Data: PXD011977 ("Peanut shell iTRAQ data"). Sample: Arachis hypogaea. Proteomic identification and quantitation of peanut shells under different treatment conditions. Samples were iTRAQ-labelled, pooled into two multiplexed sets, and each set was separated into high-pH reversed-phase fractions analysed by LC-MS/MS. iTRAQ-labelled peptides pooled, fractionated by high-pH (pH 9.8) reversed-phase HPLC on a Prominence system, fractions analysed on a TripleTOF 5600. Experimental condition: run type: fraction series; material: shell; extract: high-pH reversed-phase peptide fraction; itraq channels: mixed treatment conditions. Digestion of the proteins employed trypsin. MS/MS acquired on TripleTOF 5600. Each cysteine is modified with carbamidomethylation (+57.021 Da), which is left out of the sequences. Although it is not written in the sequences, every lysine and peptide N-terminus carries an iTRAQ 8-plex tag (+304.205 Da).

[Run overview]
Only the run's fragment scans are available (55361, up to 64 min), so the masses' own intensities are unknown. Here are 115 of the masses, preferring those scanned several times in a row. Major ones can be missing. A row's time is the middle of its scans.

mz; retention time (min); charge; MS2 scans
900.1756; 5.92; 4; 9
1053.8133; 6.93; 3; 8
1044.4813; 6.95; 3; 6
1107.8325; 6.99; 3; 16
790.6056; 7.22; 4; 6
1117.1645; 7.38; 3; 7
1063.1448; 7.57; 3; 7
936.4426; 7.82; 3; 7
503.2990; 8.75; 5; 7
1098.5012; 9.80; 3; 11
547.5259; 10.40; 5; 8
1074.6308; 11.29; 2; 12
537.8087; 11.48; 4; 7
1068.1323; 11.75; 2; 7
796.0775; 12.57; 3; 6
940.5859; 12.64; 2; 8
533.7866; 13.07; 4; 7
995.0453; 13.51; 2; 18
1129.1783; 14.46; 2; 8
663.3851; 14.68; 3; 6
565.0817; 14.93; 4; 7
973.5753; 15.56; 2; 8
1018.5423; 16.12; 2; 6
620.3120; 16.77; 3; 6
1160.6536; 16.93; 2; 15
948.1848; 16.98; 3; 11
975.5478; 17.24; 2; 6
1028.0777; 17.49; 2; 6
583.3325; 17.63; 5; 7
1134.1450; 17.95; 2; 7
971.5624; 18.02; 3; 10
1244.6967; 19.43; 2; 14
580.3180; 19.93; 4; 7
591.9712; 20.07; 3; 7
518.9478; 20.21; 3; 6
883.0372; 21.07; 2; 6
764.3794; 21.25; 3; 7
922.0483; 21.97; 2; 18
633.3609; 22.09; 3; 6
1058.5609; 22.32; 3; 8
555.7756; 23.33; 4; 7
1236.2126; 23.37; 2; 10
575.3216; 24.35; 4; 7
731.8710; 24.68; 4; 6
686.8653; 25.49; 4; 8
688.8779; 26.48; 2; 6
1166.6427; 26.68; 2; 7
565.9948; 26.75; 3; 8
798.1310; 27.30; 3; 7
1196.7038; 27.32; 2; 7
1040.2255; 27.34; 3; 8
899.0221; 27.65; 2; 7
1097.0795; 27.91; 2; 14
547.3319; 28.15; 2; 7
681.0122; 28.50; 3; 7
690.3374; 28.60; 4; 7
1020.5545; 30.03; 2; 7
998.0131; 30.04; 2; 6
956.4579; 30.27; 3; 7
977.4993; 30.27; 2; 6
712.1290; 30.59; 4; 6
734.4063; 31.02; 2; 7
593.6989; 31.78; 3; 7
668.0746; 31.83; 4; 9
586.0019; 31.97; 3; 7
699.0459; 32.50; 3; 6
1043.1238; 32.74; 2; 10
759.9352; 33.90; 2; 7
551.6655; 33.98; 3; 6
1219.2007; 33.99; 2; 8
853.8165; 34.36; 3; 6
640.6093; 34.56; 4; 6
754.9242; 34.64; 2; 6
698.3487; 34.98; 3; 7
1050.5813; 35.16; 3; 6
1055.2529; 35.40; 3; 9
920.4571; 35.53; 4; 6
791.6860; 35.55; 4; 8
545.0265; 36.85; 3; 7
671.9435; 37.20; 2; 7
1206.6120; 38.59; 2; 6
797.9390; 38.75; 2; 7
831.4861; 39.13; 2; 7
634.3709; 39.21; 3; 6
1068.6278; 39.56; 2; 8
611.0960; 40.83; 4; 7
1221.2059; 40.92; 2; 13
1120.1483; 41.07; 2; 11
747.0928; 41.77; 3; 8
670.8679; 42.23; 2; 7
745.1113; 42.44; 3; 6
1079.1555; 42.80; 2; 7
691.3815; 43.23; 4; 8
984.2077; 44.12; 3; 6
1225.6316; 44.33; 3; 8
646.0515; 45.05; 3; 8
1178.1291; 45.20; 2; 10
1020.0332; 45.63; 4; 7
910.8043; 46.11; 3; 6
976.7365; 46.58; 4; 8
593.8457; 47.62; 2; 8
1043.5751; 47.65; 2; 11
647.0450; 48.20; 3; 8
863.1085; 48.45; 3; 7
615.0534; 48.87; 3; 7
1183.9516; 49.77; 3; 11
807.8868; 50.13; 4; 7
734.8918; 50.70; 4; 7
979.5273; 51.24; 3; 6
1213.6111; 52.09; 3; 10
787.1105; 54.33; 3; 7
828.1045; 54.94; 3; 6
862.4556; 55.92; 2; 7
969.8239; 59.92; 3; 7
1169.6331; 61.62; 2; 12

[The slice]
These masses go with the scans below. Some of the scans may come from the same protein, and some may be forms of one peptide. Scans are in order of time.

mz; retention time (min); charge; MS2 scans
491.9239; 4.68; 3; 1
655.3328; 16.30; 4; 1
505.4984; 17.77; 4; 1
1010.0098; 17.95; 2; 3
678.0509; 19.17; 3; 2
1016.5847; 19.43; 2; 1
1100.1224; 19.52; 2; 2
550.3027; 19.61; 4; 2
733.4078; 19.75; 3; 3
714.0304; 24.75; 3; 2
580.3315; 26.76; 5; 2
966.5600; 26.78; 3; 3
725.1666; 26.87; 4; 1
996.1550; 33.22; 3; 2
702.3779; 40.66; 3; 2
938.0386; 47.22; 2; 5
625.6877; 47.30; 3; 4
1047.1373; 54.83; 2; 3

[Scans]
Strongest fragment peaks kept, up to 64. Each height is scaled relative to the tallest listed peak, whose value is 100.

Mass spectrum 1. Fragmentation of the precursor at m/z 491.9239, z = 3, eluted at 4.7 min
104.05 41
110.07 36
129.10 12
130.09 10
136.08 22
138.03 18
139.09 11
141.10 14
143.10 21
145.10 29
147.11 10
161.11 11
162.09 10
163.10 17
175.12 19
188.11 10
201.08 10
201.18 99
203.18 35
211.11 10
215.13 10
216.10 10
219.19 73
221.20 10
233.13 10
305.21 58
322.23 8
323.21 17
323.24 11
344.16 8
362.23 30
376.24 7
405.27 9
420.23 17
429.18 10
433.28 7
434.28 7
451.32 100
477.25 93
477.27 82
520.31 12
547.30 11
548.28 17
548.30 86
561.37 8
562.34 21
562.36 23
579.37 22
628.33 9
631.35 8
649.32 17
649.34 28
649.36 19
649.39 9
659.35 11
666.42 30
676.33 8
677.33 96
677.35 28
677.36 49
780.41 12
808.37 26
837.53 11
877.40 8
Rank 1: GDAEMSQK
Confidence: 0.90
Lower-ranked matches: none
Fragment annotation:
y1 451.32
y2 579.37
y3 666.42
b1 362.23
b2 477.27
b3 548.30
b4 677.35
b5 808.37
y2-H2O 561.37
y3-NH3 649.39
y4-NH3 780.41
y7-NH3^2 548.28
b6-H2O 877.40
a3 520.31
M immonium 104.05
whole tag 305.21

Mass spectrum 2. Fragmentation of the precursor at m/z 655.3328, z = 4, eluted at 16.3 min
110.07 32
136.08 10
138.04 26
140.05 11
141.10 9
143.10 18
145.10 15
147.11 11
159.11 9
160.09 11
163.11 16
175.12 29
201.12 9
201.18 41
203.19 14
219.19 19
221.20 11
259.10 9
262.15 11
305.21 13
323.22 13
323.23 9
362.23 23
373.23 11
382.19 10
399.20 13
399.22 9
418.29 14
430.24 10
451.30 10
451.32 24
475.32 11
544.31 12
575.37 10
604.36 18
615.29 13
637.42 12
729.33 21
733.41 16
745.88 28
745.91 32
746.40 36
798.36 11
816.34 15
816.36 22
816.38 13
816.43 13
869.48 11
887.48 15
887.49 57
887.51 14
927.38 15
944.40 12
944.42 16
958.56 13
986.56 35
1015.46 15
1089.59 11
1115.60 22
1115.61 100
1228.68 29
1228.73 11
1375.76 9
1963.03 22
Rank 1: RNPTNVELFDIAQSNSEHSR
Confidence: 0.99
Lower-ranked matches: none
Fragment annotation:
y1 175.12
y2 262.15
y5 615.29
y6 729.33
y7 816.36
y8 944.42
y9 1015.46
b5 887.49
b6 986.56
b7 1115.61
b8 1228.68
b9 1375.76
b10^2 745.91
y3-NH3 382.19
y7-H2O 798.36
y8-NH3 927.38
b5-H2O 869.48
H immonium 110.07
whole tag 305.21

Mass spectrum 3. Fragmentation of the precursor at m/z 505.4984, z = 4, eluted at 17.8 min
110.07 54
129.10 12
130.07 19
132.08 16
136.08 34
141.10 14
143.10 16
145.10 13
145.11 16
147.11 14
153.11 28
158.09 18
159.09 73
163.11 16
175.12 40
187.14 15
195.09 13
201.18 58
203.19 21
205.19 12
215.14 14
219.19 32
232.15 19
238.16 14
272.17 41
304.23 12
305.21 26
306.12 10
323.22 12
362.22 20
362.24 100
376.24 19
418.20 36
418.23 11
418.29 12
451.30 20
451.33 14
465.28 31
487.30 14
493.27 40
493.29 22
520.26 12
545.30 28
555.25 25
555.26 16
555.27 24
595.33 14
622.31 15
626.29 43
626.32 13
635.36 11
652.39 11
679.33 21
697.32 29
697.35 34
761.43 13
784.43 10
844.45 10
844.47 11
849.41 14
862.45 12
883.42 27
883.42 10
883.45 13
Rank 1: GMEGSTLGVWAAHGEGR
Confidence: 0.99
Lower-ranked matches: none
Fragment annotation:
y1 175.12
y4 418.20
y5 555.26
y6 626.29
y7 697.35
y8 883.42
y10^2 520.26
b1 362.24
b2 493.27
b3 622.31
b4 679.33
y1-NH3 158.09
b6-H2O 849.41
a2 465.28
H immonium 110.07
W immonium 159.09
whole tag 305.21

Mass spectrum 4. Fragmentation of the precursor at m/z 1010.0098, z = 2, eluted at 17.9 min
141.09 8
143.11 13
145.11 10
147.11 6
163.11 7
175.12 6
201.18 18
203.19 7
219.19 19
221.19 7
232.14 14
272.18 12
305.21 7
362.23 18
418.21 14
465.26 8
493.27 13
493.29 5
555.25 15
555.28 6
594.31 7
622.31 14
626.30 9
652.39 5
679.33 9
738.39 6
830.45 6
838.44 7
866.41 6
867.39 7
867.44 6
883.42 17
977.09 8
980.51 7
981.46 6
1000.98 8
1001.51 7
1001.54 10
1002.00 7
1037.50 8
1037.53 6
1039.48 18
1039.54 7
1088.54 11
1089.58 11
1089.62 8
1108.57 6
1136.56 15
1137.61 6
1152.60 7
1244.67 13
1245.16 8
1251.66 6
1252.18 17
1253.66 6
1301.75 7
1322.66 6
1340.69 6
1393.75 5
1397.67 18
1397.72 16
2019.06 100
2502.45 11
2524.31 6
The same neutral mass as scan 3, in a different charge state and at about the same time. The peaks in common include scan 3's b2, b3, b4, y1, y4, y5, y6 and y8.
Rank 1: GMEGSTLGVWAAHGEGR
Confidence: 0.99
Lower-ranked matches: none
Fragment annotation:
y1 175.12
y2 232.14
y4 418.21
y5 555.25
y6 626.30
y8 883.42
y10 1039.48
y11 1152.60
y12 1253.66
y13 1340.69
y14 1397.67
b1 362.23
b2 493.27
b3 622.31
b4 679.33
b7 980.51
b8 1037.53
b9 1136.56
b10 1322.66
a3 594.31
prec-H2O^2 1000.98
whole tag 305.21

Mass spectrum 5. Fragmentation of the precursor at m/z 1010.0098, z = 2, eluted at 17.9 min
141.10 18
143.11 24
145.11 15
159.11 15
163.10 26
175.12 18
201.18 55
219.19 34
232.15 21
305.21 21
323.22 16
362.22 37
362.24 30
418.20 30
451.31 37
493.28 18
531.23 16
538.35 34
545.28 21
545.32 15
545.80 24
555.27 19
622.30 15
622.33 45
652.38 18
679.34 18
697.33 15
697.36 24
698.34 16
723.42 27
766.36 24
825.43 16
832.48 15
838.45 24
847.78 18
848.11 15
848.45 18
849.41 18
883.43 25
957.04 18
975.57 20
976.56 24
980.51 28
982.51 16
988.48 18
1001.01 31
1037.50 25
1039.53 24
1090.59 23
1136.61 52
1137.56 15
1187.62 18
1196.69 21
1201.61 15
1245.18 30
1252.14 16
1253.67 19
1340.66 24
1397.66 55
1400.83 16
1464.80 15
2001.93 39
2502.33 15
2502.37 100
The same precursor as scan 4 and at about the same time. Shared peaks include scan 4's b2, b4, b7, y1, y4, y8 and y13.
Rank 1: GMEGSTLGVWAAHGEGR
Confidence: 0.99
Lower-ranked matches: none
Fragment annotation:
y1 175.12
y4 418.20
y5 555.27
y7 697.33
y8 883.43
y10 1039.53
y13 1340.66
b2 493.28
b3 622.33
b4 679.34
b5 766.36
b7 980.51
b9 1136.61
b6-H2O 849.41
prec-H2O^2 1001.01
whole tag 305.21

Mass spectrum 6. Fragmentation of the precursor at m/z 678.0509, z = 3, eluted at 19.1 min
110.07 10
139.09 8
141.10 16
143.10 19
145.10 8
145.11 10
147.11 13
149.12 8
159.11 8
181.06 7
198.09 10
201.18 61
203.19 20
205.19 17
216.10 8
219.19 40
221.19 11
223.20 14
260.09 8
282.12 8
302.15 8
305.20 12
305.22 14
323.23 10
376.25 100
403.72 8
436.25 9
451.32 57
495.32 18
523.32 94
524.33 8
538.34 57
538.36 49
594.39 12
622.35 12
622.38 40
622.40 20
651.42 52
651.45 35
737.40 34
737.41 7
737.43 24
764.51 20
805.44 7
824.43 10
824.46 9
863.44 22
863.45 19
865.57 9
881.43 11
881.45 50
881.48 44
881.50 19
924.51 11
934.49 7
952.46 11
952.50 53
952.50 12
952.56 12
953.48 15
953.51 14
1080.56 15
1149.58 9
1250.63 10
Rank 1: AFVDSGAQSTIISK
Confidence: 0.99
Lower-ranked matches: none
Fragment annotation:
y1 451.32
y2 538.34
y3 651.42
y4 764.51
y5 865.57
b1 376.25
b2 523.32
b3 622.38
b4 737.41
b5 824.43
b6 881.48
b7 952.50
b8 1080.56
b6-H2O 863.45
b7-H2O 934.49
b9-H2O 1149.58
b10-H2O 1250.63
a2 495.32
a3 594.39
a7 924.51
b7 iso1 953.51

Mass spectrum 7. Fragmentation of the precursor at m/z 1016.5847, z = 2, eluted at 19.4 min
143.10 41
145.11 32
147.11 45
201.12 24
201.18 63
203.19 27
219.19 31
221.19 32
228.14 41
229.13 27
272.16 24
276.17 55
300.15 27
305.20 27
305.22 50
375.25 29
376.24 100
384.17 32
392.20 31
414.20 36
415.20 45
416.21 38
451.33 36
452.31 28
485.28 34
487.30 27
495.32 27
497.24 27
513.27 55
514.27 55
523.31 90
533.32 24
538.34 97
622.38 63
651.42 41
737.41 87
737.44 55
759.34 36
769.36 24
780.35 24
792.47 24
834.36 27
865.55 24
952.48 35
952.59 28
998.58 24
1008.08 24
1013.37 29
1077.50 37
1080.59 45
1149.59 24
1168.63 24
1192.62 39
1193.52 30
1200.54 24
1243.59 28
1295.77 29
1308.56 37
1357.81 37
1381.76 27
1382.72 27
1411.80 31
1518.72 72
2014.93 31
The same neutral mass as scan 6, at another charge and at about the same time. The peaks in common include that scan's b1, b2, b3, b4, y2, y3 and y5.
Rank 1: AFVDSGAQSTIISK
Confidence: 0.99
Lower-ranked matches: none
Fragment annotation:
y2 538.34
y3 651.42
y5 865.55
y6 952.59
b1 376.24
b2 523.31
b3 622.38
b4 737.41
b7 952.48
b9-H2O 1149.59
a2 495.32

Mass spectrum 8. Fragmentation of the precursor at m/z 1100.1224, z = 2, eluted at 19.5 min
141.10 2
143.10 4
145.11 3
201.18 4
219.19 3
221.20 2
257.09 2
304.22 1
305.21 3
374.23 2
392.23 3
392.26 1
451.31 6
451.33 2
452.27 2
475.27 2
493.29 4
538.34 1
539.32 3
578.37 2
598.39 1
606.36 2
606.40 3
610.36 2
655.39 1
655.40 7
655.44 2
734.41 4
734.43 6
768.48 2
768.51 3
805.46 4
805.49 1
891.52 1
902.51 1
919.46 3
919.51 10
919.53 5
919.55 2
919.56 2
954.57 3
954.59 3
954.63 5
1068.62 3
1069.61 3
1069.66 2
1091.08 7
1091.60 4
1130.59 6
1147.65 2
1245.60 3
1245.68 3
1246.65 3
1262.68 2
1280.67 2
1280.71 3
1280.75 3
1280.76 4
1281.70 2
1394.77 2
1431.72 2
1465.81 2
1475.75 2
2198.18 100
Rank 1: STLQANPNN[Deamidated]SVIGFK
Confidence: 0.80
Lower-ranked matches: STLQANPN[Deamidated]NSVIGFK (confidence 0.10); STLQANPNNSVIGFK at M+1 (confidence 0.05)
Fragment annotation, taking the likeliest candidate:
y1 451.31
y2 598.39
y3 655.40
y4 768.48
y6 954.59
y7 1069.61
y9 1280.71
y10 1394.77
y11 1465.81
b1 392.23
b2 493.29
b3 606.36
b4 734.43
b5 805.46
b6 919.51
b8 1130.59
b11 1431.72
y9-H2O 1262.68
b2-H2O 475.27
a3 578.37
a6 891.52
prec-NH3^2 1091.60
whole tag 305.21

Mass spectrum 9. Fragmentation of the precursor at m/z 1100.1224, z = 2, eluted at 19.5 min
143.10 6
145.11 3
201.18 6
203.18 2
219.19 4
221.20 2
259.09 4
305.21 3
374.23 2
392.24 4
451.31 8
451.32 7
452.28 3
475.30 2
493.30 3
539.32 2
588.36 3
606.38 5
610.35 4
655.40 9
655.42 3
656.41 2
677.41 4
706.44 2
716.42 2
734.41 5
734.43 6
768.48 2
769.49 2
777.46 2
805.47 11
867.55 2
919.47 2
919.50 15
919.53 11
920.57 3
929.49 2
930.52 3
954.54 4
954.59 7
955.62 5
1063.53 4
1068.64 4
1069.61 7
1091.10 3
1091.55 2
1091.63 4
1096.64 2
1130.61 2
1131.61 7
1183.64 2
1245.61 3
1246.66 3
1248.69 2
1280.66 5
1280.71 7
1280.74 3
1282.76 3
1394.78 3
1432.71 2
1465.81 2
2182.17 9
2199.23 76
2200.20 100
Rank 1: STLQANPNN[Deamidated]SVIGFK
Confidence: 0.75
Lower-ranked matches: STLQANPN[Deamidated]NSVIGFK (confidence 0.25)
These differ only in where the modification sits.
Fragment annotation, taking the likeliest candidate:
y1 451.32
y3 655.40
y5 867.55
y6 954.59
y7 1069.61
y8 1183.64
y9 1280.71
y10 1394.78
y11 1465.81
b1 392.24
b2 493.30
b3 606.38
b4 734.43
b5 805.47
b6 919.50
b8 1130.61
b3-H2O 588.36
b4-H2O 716.42
prec-H2O^2 1091.10

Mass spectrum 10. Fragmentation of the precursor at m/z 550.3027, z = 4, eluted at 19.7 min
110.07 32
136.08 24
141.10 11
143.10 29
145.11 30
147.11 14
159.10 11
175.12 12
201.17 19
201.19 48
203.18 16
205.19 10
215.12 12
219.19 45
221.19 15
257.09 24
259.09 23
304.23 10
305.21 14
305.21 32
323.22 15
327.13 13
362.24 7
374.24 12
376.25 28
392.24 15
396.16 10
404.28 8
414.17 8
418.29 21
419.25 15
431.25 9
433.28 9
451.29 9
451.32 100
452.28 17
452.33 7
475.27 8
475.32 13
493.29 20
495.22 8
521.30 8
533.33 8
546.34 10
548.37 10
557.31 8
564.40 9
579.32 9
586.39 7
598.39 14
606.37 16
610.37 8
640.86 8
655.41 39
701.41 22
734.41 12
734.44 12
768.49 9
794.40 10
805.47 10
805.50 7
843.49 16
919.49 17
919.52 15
Rank 1: STLQANPNNSVIGFK
Confidence: 0.99
Lower-ranked matches: none
Fragment annotation:
y1 451.32
y2 598.39
y3 655.41
y4 768.49
b1 392.24
b2 493.29
b3 606.37
b4 734.44
b5 805.47
b6 919.52
whole tag 305.21

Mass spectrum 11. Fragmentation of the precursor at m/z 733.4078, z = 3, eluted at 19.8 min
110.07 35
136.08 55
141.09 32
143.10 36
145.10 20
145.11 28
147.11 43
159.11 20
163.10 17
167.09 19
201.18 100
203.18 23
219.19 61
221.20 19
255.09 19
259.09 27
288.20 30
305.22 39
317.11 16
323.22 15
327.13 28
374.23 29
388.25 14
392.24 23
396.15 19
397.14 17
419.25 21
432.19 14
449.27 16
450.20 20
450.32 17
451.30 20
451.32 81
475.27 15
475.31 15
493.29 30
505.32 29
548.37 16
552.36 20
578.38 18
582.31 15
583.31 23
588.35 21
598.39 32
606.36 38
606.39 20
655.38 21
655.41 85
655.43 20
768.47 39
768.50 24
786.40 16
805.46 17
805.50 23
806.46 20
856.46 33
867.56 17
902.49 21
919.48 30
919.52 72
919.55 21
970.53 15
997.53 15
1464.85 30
Same neutral mass as scan 10, in a different charge state and at about the same time. Recurring here: that scan's b1, b2, b5, b6, y1, y2, y3 and y4.
Rank 1: STLQANPNNSVIGFK
Confidence: 0.99
Lower-ranked matches: none
Fragment annotation:
y1 451.32
y2 598.39
y3 655.41
y4 768.50
y5 867.56
b1 392.24
b2 493.29
b5 805.46
b6 919.52
b2-H2O 475.27
b3-H2O 588.35
b6-NH3 902.49
a3 578.38

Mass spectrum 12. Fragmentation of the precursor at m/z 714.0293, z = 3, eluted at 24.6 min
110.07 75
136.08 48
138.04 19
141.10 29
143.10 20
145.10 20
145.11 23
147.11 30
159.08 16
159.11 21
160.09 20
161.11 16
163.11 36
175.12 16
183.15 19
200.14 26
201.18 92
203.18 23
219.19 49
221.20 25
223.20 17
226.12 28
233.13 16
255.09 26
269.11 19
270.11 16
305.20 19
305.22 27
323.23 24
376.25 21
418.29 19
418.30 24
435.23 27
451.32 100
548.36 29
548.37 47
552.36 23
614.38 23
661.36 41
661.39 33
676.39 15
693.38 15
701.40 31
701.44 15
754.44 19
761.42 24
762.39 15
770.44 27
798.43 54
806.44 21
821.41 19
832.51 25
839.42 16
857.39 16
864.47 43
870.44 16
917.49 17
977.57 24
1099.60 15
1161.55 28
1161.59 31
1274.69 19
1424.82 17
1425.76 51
Rank 1: no reliable match

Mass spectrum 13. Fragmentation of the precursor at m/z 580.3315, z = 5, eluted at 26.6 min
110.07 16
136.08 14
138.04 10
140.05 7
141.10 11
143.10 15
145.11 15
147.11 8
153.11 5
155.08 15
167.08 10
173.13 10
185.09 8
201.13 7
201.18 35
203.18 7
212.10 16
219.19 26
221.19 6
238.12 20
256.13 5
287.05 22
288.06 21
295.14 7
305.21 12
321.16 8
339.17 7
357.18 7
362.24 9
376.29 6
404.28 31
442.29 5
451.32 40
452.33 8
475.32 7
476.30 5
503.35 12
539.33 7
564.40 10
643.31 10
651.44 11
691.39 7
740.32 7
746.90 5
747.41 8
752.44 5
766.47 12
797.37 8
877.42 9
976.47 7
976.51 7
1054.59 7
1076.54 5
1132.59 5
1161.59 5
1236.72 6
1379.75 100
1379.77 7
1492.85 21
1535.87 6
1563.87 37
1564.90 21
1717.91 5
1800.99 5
Rank 1: VVHEREPLDIAPGTTVIDSLK
Confidence: 0.99
Lower-ranked matches: none
Fragment annotation:
y1 451.32
y2 564.40
y3 651.44
y4 766.47
b1 404.28
b2 503.35
b6 1054.59
b9 1379.77
b10 1492.85
b11 1563.87
b14-H2O 1800.99
a1 376.29
int PGTT 357.18
H immonium 110.07

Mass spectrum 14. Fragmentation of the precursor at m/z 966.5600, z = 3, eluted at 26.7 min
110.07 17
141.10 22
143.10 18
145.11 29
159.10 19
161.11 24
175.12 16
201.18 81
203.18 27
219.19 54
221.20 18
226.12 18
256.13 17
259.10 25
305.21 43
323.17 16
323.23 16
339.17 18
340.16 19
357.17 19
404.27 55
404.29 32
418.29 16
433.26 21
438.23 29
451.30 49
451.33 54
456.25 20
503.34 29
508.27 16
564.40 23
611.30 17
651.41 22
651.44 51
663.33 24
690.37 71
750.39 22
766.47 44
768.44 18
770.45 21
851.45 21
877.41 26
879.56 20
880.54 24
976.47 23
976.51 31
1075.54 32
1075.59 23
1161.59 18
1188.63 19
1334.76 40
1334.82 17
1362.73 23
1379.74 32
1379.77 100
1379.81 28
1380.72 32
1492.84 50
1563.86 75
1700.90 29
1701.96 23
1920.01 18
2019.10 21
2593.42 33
Same neutral mass as scan 13, at another charge and at about the same time. Shared peaks include scan 13's b2, b9, b10, b11, y1, y2, y3 and y4.
Rank 1: VVHEREPLDIAPGTTVIDSLK
Confidence: 0.99
Lower-ranked matches: none
Fragment annotation:
y1 451.33
y2 564.40
y3 651.44
y4 766.47
y5 879.56
y10 1334.76
b1 404.29
b2 503.34
b9 1379.77
b10 1492.84
b11 1563.86
b16 2019.10
b9-NH3 1362.73
b13-NH3 1700.90
int APG 226.12
int PGT 256.13
int PGTTV 456.25
H immonium 110.07
whole tag 305.21

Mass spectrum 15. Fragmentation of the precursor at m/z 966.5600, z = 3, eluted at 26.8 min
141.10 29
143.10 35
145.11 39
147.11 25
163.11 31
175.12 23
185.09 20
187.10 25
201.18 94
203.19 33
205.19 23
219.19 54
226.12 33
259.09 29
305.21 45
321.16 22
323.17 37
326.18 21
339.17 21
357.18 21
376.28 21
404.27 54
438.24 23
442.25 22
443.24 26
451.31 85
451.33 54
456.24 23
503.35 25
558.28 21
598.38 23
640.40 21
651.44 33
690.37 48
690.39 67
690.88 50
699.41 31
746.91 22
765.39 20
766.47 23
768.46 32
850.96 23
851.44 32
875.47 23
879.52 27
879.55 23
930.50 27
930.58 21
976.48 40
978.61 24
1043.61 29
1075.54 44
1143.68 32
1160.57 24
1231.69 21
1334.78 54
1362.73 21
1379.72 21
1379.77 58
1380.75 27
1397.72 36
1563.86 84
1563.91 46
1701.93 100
The same precursor as scan 14 and at about the same time. The peaks in common include that scan's b2, b9, b11, y3, y4, y5 and y10.
Rank 1: VVHEREPLDIAPGTTVIDSLK
Confidence: 0.99
Lower-ranked matches: none
Fragment annotation:
y1 451.31
y3 651.44
y4 766.47
y5 879.55
y6 978.61
y10 1334.78
b1 404.27
b2 503.35
b3 640.40
b9 1379.77
b9^2 690.39
b10^2 746.91
b11 1563.86
b9-NH3 1362.73
b13-NH3^2 850.96
a1 376.28
int APG 226.12
int PGTTV 456.24
whole tag 305.21

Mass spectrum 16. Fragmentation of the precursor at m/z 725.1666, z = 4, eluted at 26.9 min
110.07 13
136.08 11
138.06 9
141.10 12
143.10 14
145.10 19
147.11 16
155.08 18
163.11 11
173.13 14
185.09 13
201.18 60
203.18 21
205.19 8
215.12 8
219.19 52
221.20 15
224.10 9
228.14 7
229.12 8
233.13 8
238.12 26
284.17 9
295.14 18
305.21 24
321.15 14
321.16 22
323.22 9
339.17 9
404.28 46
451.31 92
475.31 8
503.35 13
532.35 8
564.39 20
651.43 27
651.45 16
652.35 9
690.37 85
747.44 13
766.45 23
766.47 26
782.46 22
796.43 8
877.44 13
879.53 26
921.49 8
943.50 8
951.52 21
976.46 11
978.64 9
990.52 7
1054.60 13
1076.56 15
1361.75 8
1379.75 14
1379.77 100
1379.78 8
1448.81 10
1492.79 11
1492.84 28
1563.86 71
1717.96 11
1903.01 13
The same neutral mass as scan 13, at another charge and at about the same time. The peaks in common include that scan's b6, b9, b10, b11, y1, y2, y3 and y4.
Rank 1: VVHEREPLDIAPGTTVIDSLK
Confidence: 0.99
Lower-ranked matches: none
Fragment annotation:
y1 451.31
y2 564.39
y3 651.43
y4 766.47
y5 879.53
b1 404.28
b2 503.35
b6 1054.60
b9 1379.75
b9^2 690.37
b10 1492.84
b11 1563.86
b13 1717.96
b9-H2O 1361.75
b15-NH3 1903.01
b15-H2O^2 951.52
H immonium 110.07
whole tag 305.21

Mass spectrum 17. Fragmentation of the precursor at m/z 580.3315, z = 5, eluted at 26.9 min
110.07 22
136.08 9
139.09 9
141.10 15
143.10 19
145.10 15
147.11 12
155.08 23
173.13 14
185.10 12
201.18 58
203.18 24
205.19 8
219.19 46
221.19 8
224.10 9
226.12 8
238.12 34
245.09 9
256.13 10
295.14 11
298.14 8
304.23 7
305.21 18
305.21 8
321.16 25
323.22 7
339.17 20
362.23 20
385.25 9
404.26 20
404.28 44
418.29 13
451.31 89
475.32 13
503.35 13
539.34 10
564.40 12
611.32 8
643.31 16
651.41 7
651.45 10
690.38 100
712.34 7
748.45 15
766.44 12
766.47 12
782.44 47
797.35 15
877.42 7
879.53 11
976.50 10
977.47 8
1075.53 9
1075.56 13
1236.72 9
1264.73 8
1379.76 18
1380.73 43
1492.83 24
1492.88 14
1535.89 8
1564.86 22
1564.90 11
Same precursor as scan 13 and at about the same time. Shared peaks include that scan's b1, b2, b9, b10, y1, y2 and y4.
Rank 1: VVHEREPLDIAPGTTVIDSLK
Confidence: 0.99
Lower-ranked matches: none
Fragment annotation:
y1 451.31
y2 564.40
y4 766.47
y5 879.53
b1 404.28
b2 503.35
b8 1264.73
b9 1379.76
b9^2 690.38
b10 1492.83
b11^2 782.44
y4-H2O 748.45
int APG 226.12
int PGT-H2O 238.12
int PGT 256.13
H immonium 110.07
whole tag 305.21

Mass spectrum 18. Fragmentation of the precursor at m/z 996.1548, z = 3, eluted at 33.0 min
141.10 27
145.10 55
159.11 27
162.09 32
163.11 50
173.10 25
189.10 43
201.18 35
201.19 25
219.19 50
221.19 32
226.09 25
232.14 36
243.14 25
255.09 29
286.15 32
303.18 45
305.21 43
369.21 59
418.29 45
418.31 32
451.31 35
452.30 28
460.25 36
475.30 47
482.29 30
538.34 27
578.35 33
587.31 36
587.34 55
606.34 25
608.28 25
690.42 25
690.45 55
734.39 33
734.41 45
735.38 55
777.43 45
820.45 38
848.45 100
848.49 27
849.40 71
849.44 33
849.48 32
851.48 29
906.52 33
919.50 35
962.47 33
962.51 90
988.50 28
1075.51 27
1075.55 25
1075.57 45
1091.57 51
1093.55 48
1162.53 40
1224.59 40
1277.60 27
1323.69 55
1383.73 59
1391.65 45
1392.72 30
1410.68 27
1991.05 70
Rank 1: IGMGGGAASSMVSGQNDAELDFNAVQR
Confidence: 0.99
Lower-ranked matches: none
Fragment annotation:
y2 303.18
y5 587.34
y6 734.39
y7 849.44
y8 962.51
y11 1277.60
y12 1391.65
y23^2 1162.53
b1 418.29
b6 777.43
b7 848.45
b8 919.50
b10 1093.55
b11 1224.59
b12 1323.69
b13 1410.68
y2-NH3 286.15
b9-H2O 988.50
b10-H2O 1075.55
a3 578.35
whole tag 305.21

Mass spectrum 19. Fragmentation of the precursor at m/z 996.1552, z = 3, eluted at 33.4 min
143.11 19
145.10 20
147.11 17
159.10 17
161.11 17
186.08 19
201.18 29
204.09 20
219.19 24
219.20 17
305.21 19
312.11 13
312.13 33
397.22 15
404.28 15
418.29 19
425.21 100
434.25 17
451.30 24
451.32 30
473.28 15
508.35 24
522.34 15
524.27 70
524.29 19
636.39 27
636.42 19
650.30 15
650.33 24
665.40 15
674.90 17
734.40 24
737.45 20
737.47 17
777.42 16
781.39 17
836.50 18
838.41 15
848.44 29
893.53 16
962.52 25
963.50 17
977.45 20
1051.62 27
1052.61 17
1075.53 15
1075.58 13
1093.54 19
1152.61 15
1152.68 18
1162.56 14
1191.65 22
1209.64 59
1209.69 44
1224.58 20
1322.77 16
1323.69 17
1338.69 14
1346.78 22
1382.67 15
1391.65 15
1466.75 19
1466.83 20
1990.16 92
Same precursor as scan 18 and at about the same time. The peaks in common include that scan's b6, b7, b10, b11, b12, y6, y8 and y12.
Rank 1: IGMGGGAASSMVSGQNDAELDFNAVQR
Confidence: 0.90
Lower-ranked matches: none
Fragment annotation:
y4 473.28
y6 734.40
y7^2 425.21
y8 962.52
y10 1162.56
y12 1391.65
b1 418.29
b6 777.42
b7 848.44
b10 1093.54
b11 1224.58
b12 1323.69
b10-H2O 1075.53

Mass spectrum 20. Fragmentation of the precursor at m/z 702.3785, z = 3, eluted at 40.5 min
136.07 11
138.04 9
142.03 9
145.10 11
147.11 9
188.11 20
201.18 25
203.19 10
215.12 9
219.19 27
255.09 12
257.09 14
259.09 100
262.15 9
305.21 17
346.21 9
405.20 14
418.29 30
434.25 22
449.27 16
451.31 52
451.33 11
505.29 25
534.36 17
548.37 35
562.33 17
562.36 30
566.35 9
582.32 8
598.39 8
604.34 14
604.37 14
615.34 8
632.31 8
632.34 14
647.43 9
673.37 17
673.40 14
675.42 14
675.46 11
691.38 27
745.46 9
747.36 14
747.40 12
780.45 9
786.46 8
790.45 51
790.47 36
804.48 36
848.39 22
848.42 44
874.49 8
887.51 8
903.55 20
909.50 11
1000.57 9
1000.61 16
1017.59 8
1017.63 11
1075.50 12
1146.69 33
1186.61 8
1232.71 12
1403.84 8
Rank 1: unassigned

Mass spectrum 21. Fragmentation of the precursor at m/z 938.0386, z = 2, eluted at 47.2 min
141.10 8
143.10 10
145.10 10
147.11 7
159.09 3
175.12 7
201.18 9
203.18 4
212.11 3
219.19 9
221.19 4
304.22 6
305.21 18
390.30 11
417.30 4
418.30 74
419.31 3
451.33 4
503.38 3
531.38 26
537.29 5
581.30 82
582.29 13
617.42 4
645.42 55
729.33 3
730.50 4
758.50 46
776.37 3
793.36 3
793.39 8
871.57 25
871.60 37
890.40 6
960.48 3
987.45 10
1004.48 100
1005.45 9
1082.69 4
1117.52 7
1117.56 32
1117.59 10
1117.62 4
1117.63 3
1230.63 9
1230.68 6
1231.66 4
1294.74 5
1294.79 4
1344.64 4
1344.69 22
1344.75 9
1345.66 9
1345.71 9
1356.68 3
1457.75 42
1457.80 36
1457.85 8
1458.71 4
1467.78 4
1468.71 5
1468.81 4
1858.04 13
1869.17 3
Rank 1: ILNIIPNPDGTFTR
Confidence: 0.99
Lower-ranked matches: none
Fragment annotation:
y1 175.12
y5 581.30
y7 793.39
y9 1004.48
y10 1117.56
y11 1230.63
y12 1344.69
y13 1457.75
b1 418.30
b2 531.38
b3 645.42
b4 758.50
b5 871.60
b7 1082.69
b9 1294.79
y7-NH3 776.37
y8-NH3 890.40
y9-NH3 987.45
a1 390.30
a2 503.38
whole tag 305.21

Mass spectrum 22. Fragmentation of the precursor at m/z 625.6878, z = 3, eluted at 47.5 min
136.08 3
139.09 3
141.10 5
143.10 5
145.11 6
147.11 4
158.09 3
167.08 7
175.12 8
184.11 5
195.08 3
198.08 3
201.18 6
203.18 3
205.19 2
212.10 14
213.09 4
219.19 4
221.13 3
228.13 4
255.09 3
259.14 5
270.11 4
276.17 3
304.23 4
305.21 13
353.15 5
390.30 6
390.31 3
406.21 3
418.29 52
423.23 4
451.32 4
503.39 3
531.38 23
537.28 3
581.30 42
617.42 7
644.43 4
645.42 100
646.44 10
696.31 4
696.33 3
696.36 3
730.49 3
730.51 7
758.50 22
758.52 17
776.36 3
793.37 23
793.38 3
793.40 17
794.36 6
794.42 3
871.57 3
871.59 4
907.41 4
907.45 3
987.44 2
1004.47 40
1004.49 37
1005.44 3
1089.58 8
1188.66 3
The same neutral mass as scan 21, at another charge and at about the same time. The peaks in common include scan 21's b2, b3, b4, b5, y1, y5, y7 and y9.
Rank 1: ILNIIPNPDGTFTR
Confidence: 0.99
Lower-ranked matches: none
Fragment annotation:
y1 175.12
y2 276.17
y3 423.23
y5 581.30
y6 696.33
y7 793.38
y8 907.41
y9 1004.47
b1 418.29
b2 531.38
b3 645.42
b4 758.50
b5 871.59
y1-NH3 158.09
y2-NH3 259.14
y3-NH3 406.21
y7-NH3 776.36
y9-NH3 987.44
a1 390.30
a2 503.39
a3 617.42
a4 730.51
int PN 212.10
int PD 213.09
int LN 228.13
whole tag 305.21

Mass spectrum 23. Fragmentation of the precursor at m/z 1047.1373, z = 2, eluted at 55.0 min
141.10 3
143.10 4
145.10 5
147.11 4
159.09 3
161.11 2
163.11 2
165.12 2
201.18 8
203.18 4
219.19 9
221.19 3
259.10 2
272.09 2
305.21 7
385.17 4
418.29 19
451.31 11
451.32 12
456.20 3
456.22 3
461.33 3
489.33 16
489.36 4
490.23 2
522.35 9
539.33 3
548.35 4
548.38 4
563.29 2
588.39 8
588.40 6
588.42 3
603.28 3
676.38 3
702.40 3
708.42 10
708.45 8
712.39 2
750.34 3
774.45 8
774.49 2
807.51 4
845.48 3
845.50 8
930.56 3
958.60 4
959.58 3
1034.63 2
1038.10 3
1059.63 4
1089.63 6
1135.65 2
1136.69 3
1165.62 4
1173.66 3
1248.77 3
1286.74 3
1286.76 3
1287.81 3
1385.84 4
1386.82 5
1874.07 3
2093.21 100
Rank 1: LAVGEALTNLVWAK
Confidence: 0.99
Lower-ranked matches: none
Fragment annotation:
y1 451.32
y2 522.35
y3 708.45
y4 807.51
y6 1034.63
y8 1248.77
b1 418.29
b2 489.33
b3 588.40
b5 774.45
b6 845.50
b7 958.60
b8 1059.63
b9 1173.66
b10 1286.76
b11 1385.84
a2 461.33
W immonium 159.09

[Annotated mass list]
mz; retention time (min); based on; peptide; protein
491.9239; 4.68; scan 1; GDAEMSQK; phosphoribosylformylglycinamidine synthase (A0A445BYL8)
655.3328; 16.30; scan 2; RNPTNVELFDIAQSNSEHSR; phosphoribosylformylglycinamidine synthase (A0A445BYL8)
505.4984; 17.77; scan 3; GMEGSTLGVWAAHGEGR; phosphoribosylformylglycinamidine synthase (A0A445BYL8)
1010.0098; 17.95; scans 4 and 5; GMEGSTLGVWAAHGEGR; phosphoribosylformylglycinamidine synthase (A0A445BYL8)
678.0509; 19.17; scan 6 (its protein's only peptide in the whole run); AFVDSGAQSTIISK; DNA damage-inducible protein 1 (A0A445AN92) (rests on one peptide)
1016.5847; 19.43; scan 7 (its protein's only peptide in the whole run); AFVDSGAQSTIISK; DNA damage-inducible protein 1 (A0A445AN92) (rests on one peptide)
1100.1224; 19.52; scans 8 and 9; STLQANPNN[Deamidated]SVIGFK (modification uncertain); phosphoribosylformylglycinamidine synthase (A0A445BYL8)
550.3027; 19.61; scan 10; STLQANPNNSVIGFK; phosphoribosylformylglycinamidine synthase (A0A445BYL8)
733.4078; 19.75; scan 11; STLQANPNNSVIGFK; phosphoribosylformylglycinamidine synthase (A0A445BYL8)
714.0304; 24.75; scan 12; unknown; -
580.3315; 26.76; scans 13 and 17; VVHEREPLDIAPGTTVIDSLK; phosphoribosylformylglycinamidine synthase (A0A445BYL8)
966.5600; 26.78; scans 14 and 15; VVHEREPLDIAPGTTVIDSLK; phosphoribosylformylglycinamidine synthase (A0A445BYL8)
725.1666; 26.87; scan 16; VVHEREPLDIAPGTTVIDSLK; phosphoribosylformylglycinamidine synthase (A0A445BYL8)
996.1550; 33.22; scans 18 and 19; IGMGGGAASSMVSGQNDAELDFNAVQR; phosphoribosylformylglycinamidine synthase (A0A445BYL8)
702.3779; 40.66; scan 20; unknown; -
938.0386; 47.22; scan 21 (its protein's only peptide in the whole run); ILNIIPNPDGTFTR; Alpha/beta hydrolase fold-3 domain-containing protein (A0A444XW04) (rests on one peptide)
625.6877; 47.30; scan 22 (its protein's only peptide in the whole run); ILNIIPNPDGTFTR; Alpha/beta hydrolase fold-3 domain-containing protein (A0A444XW04) (rests on one peptide)
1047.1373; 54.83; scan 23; LAVGEALTNLVWAK; phosphoribosylformylglycinamidine synthase (A0A445BYL8)

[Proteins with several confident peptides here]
- Scans 1, 2, 3, 4, 5, 8, 9, 10, 11, 13, 14, 15, 16, 17, 18, 19 and 23: 7 peptides of phosphoribosylformylglycinamidine synthase (Ahy_A08g040231, A0A445BYL8). These scans cover residues 338-357, 382-396, 585-619, 767-787, 863-876 and 1333-1349 of its 1448 residues.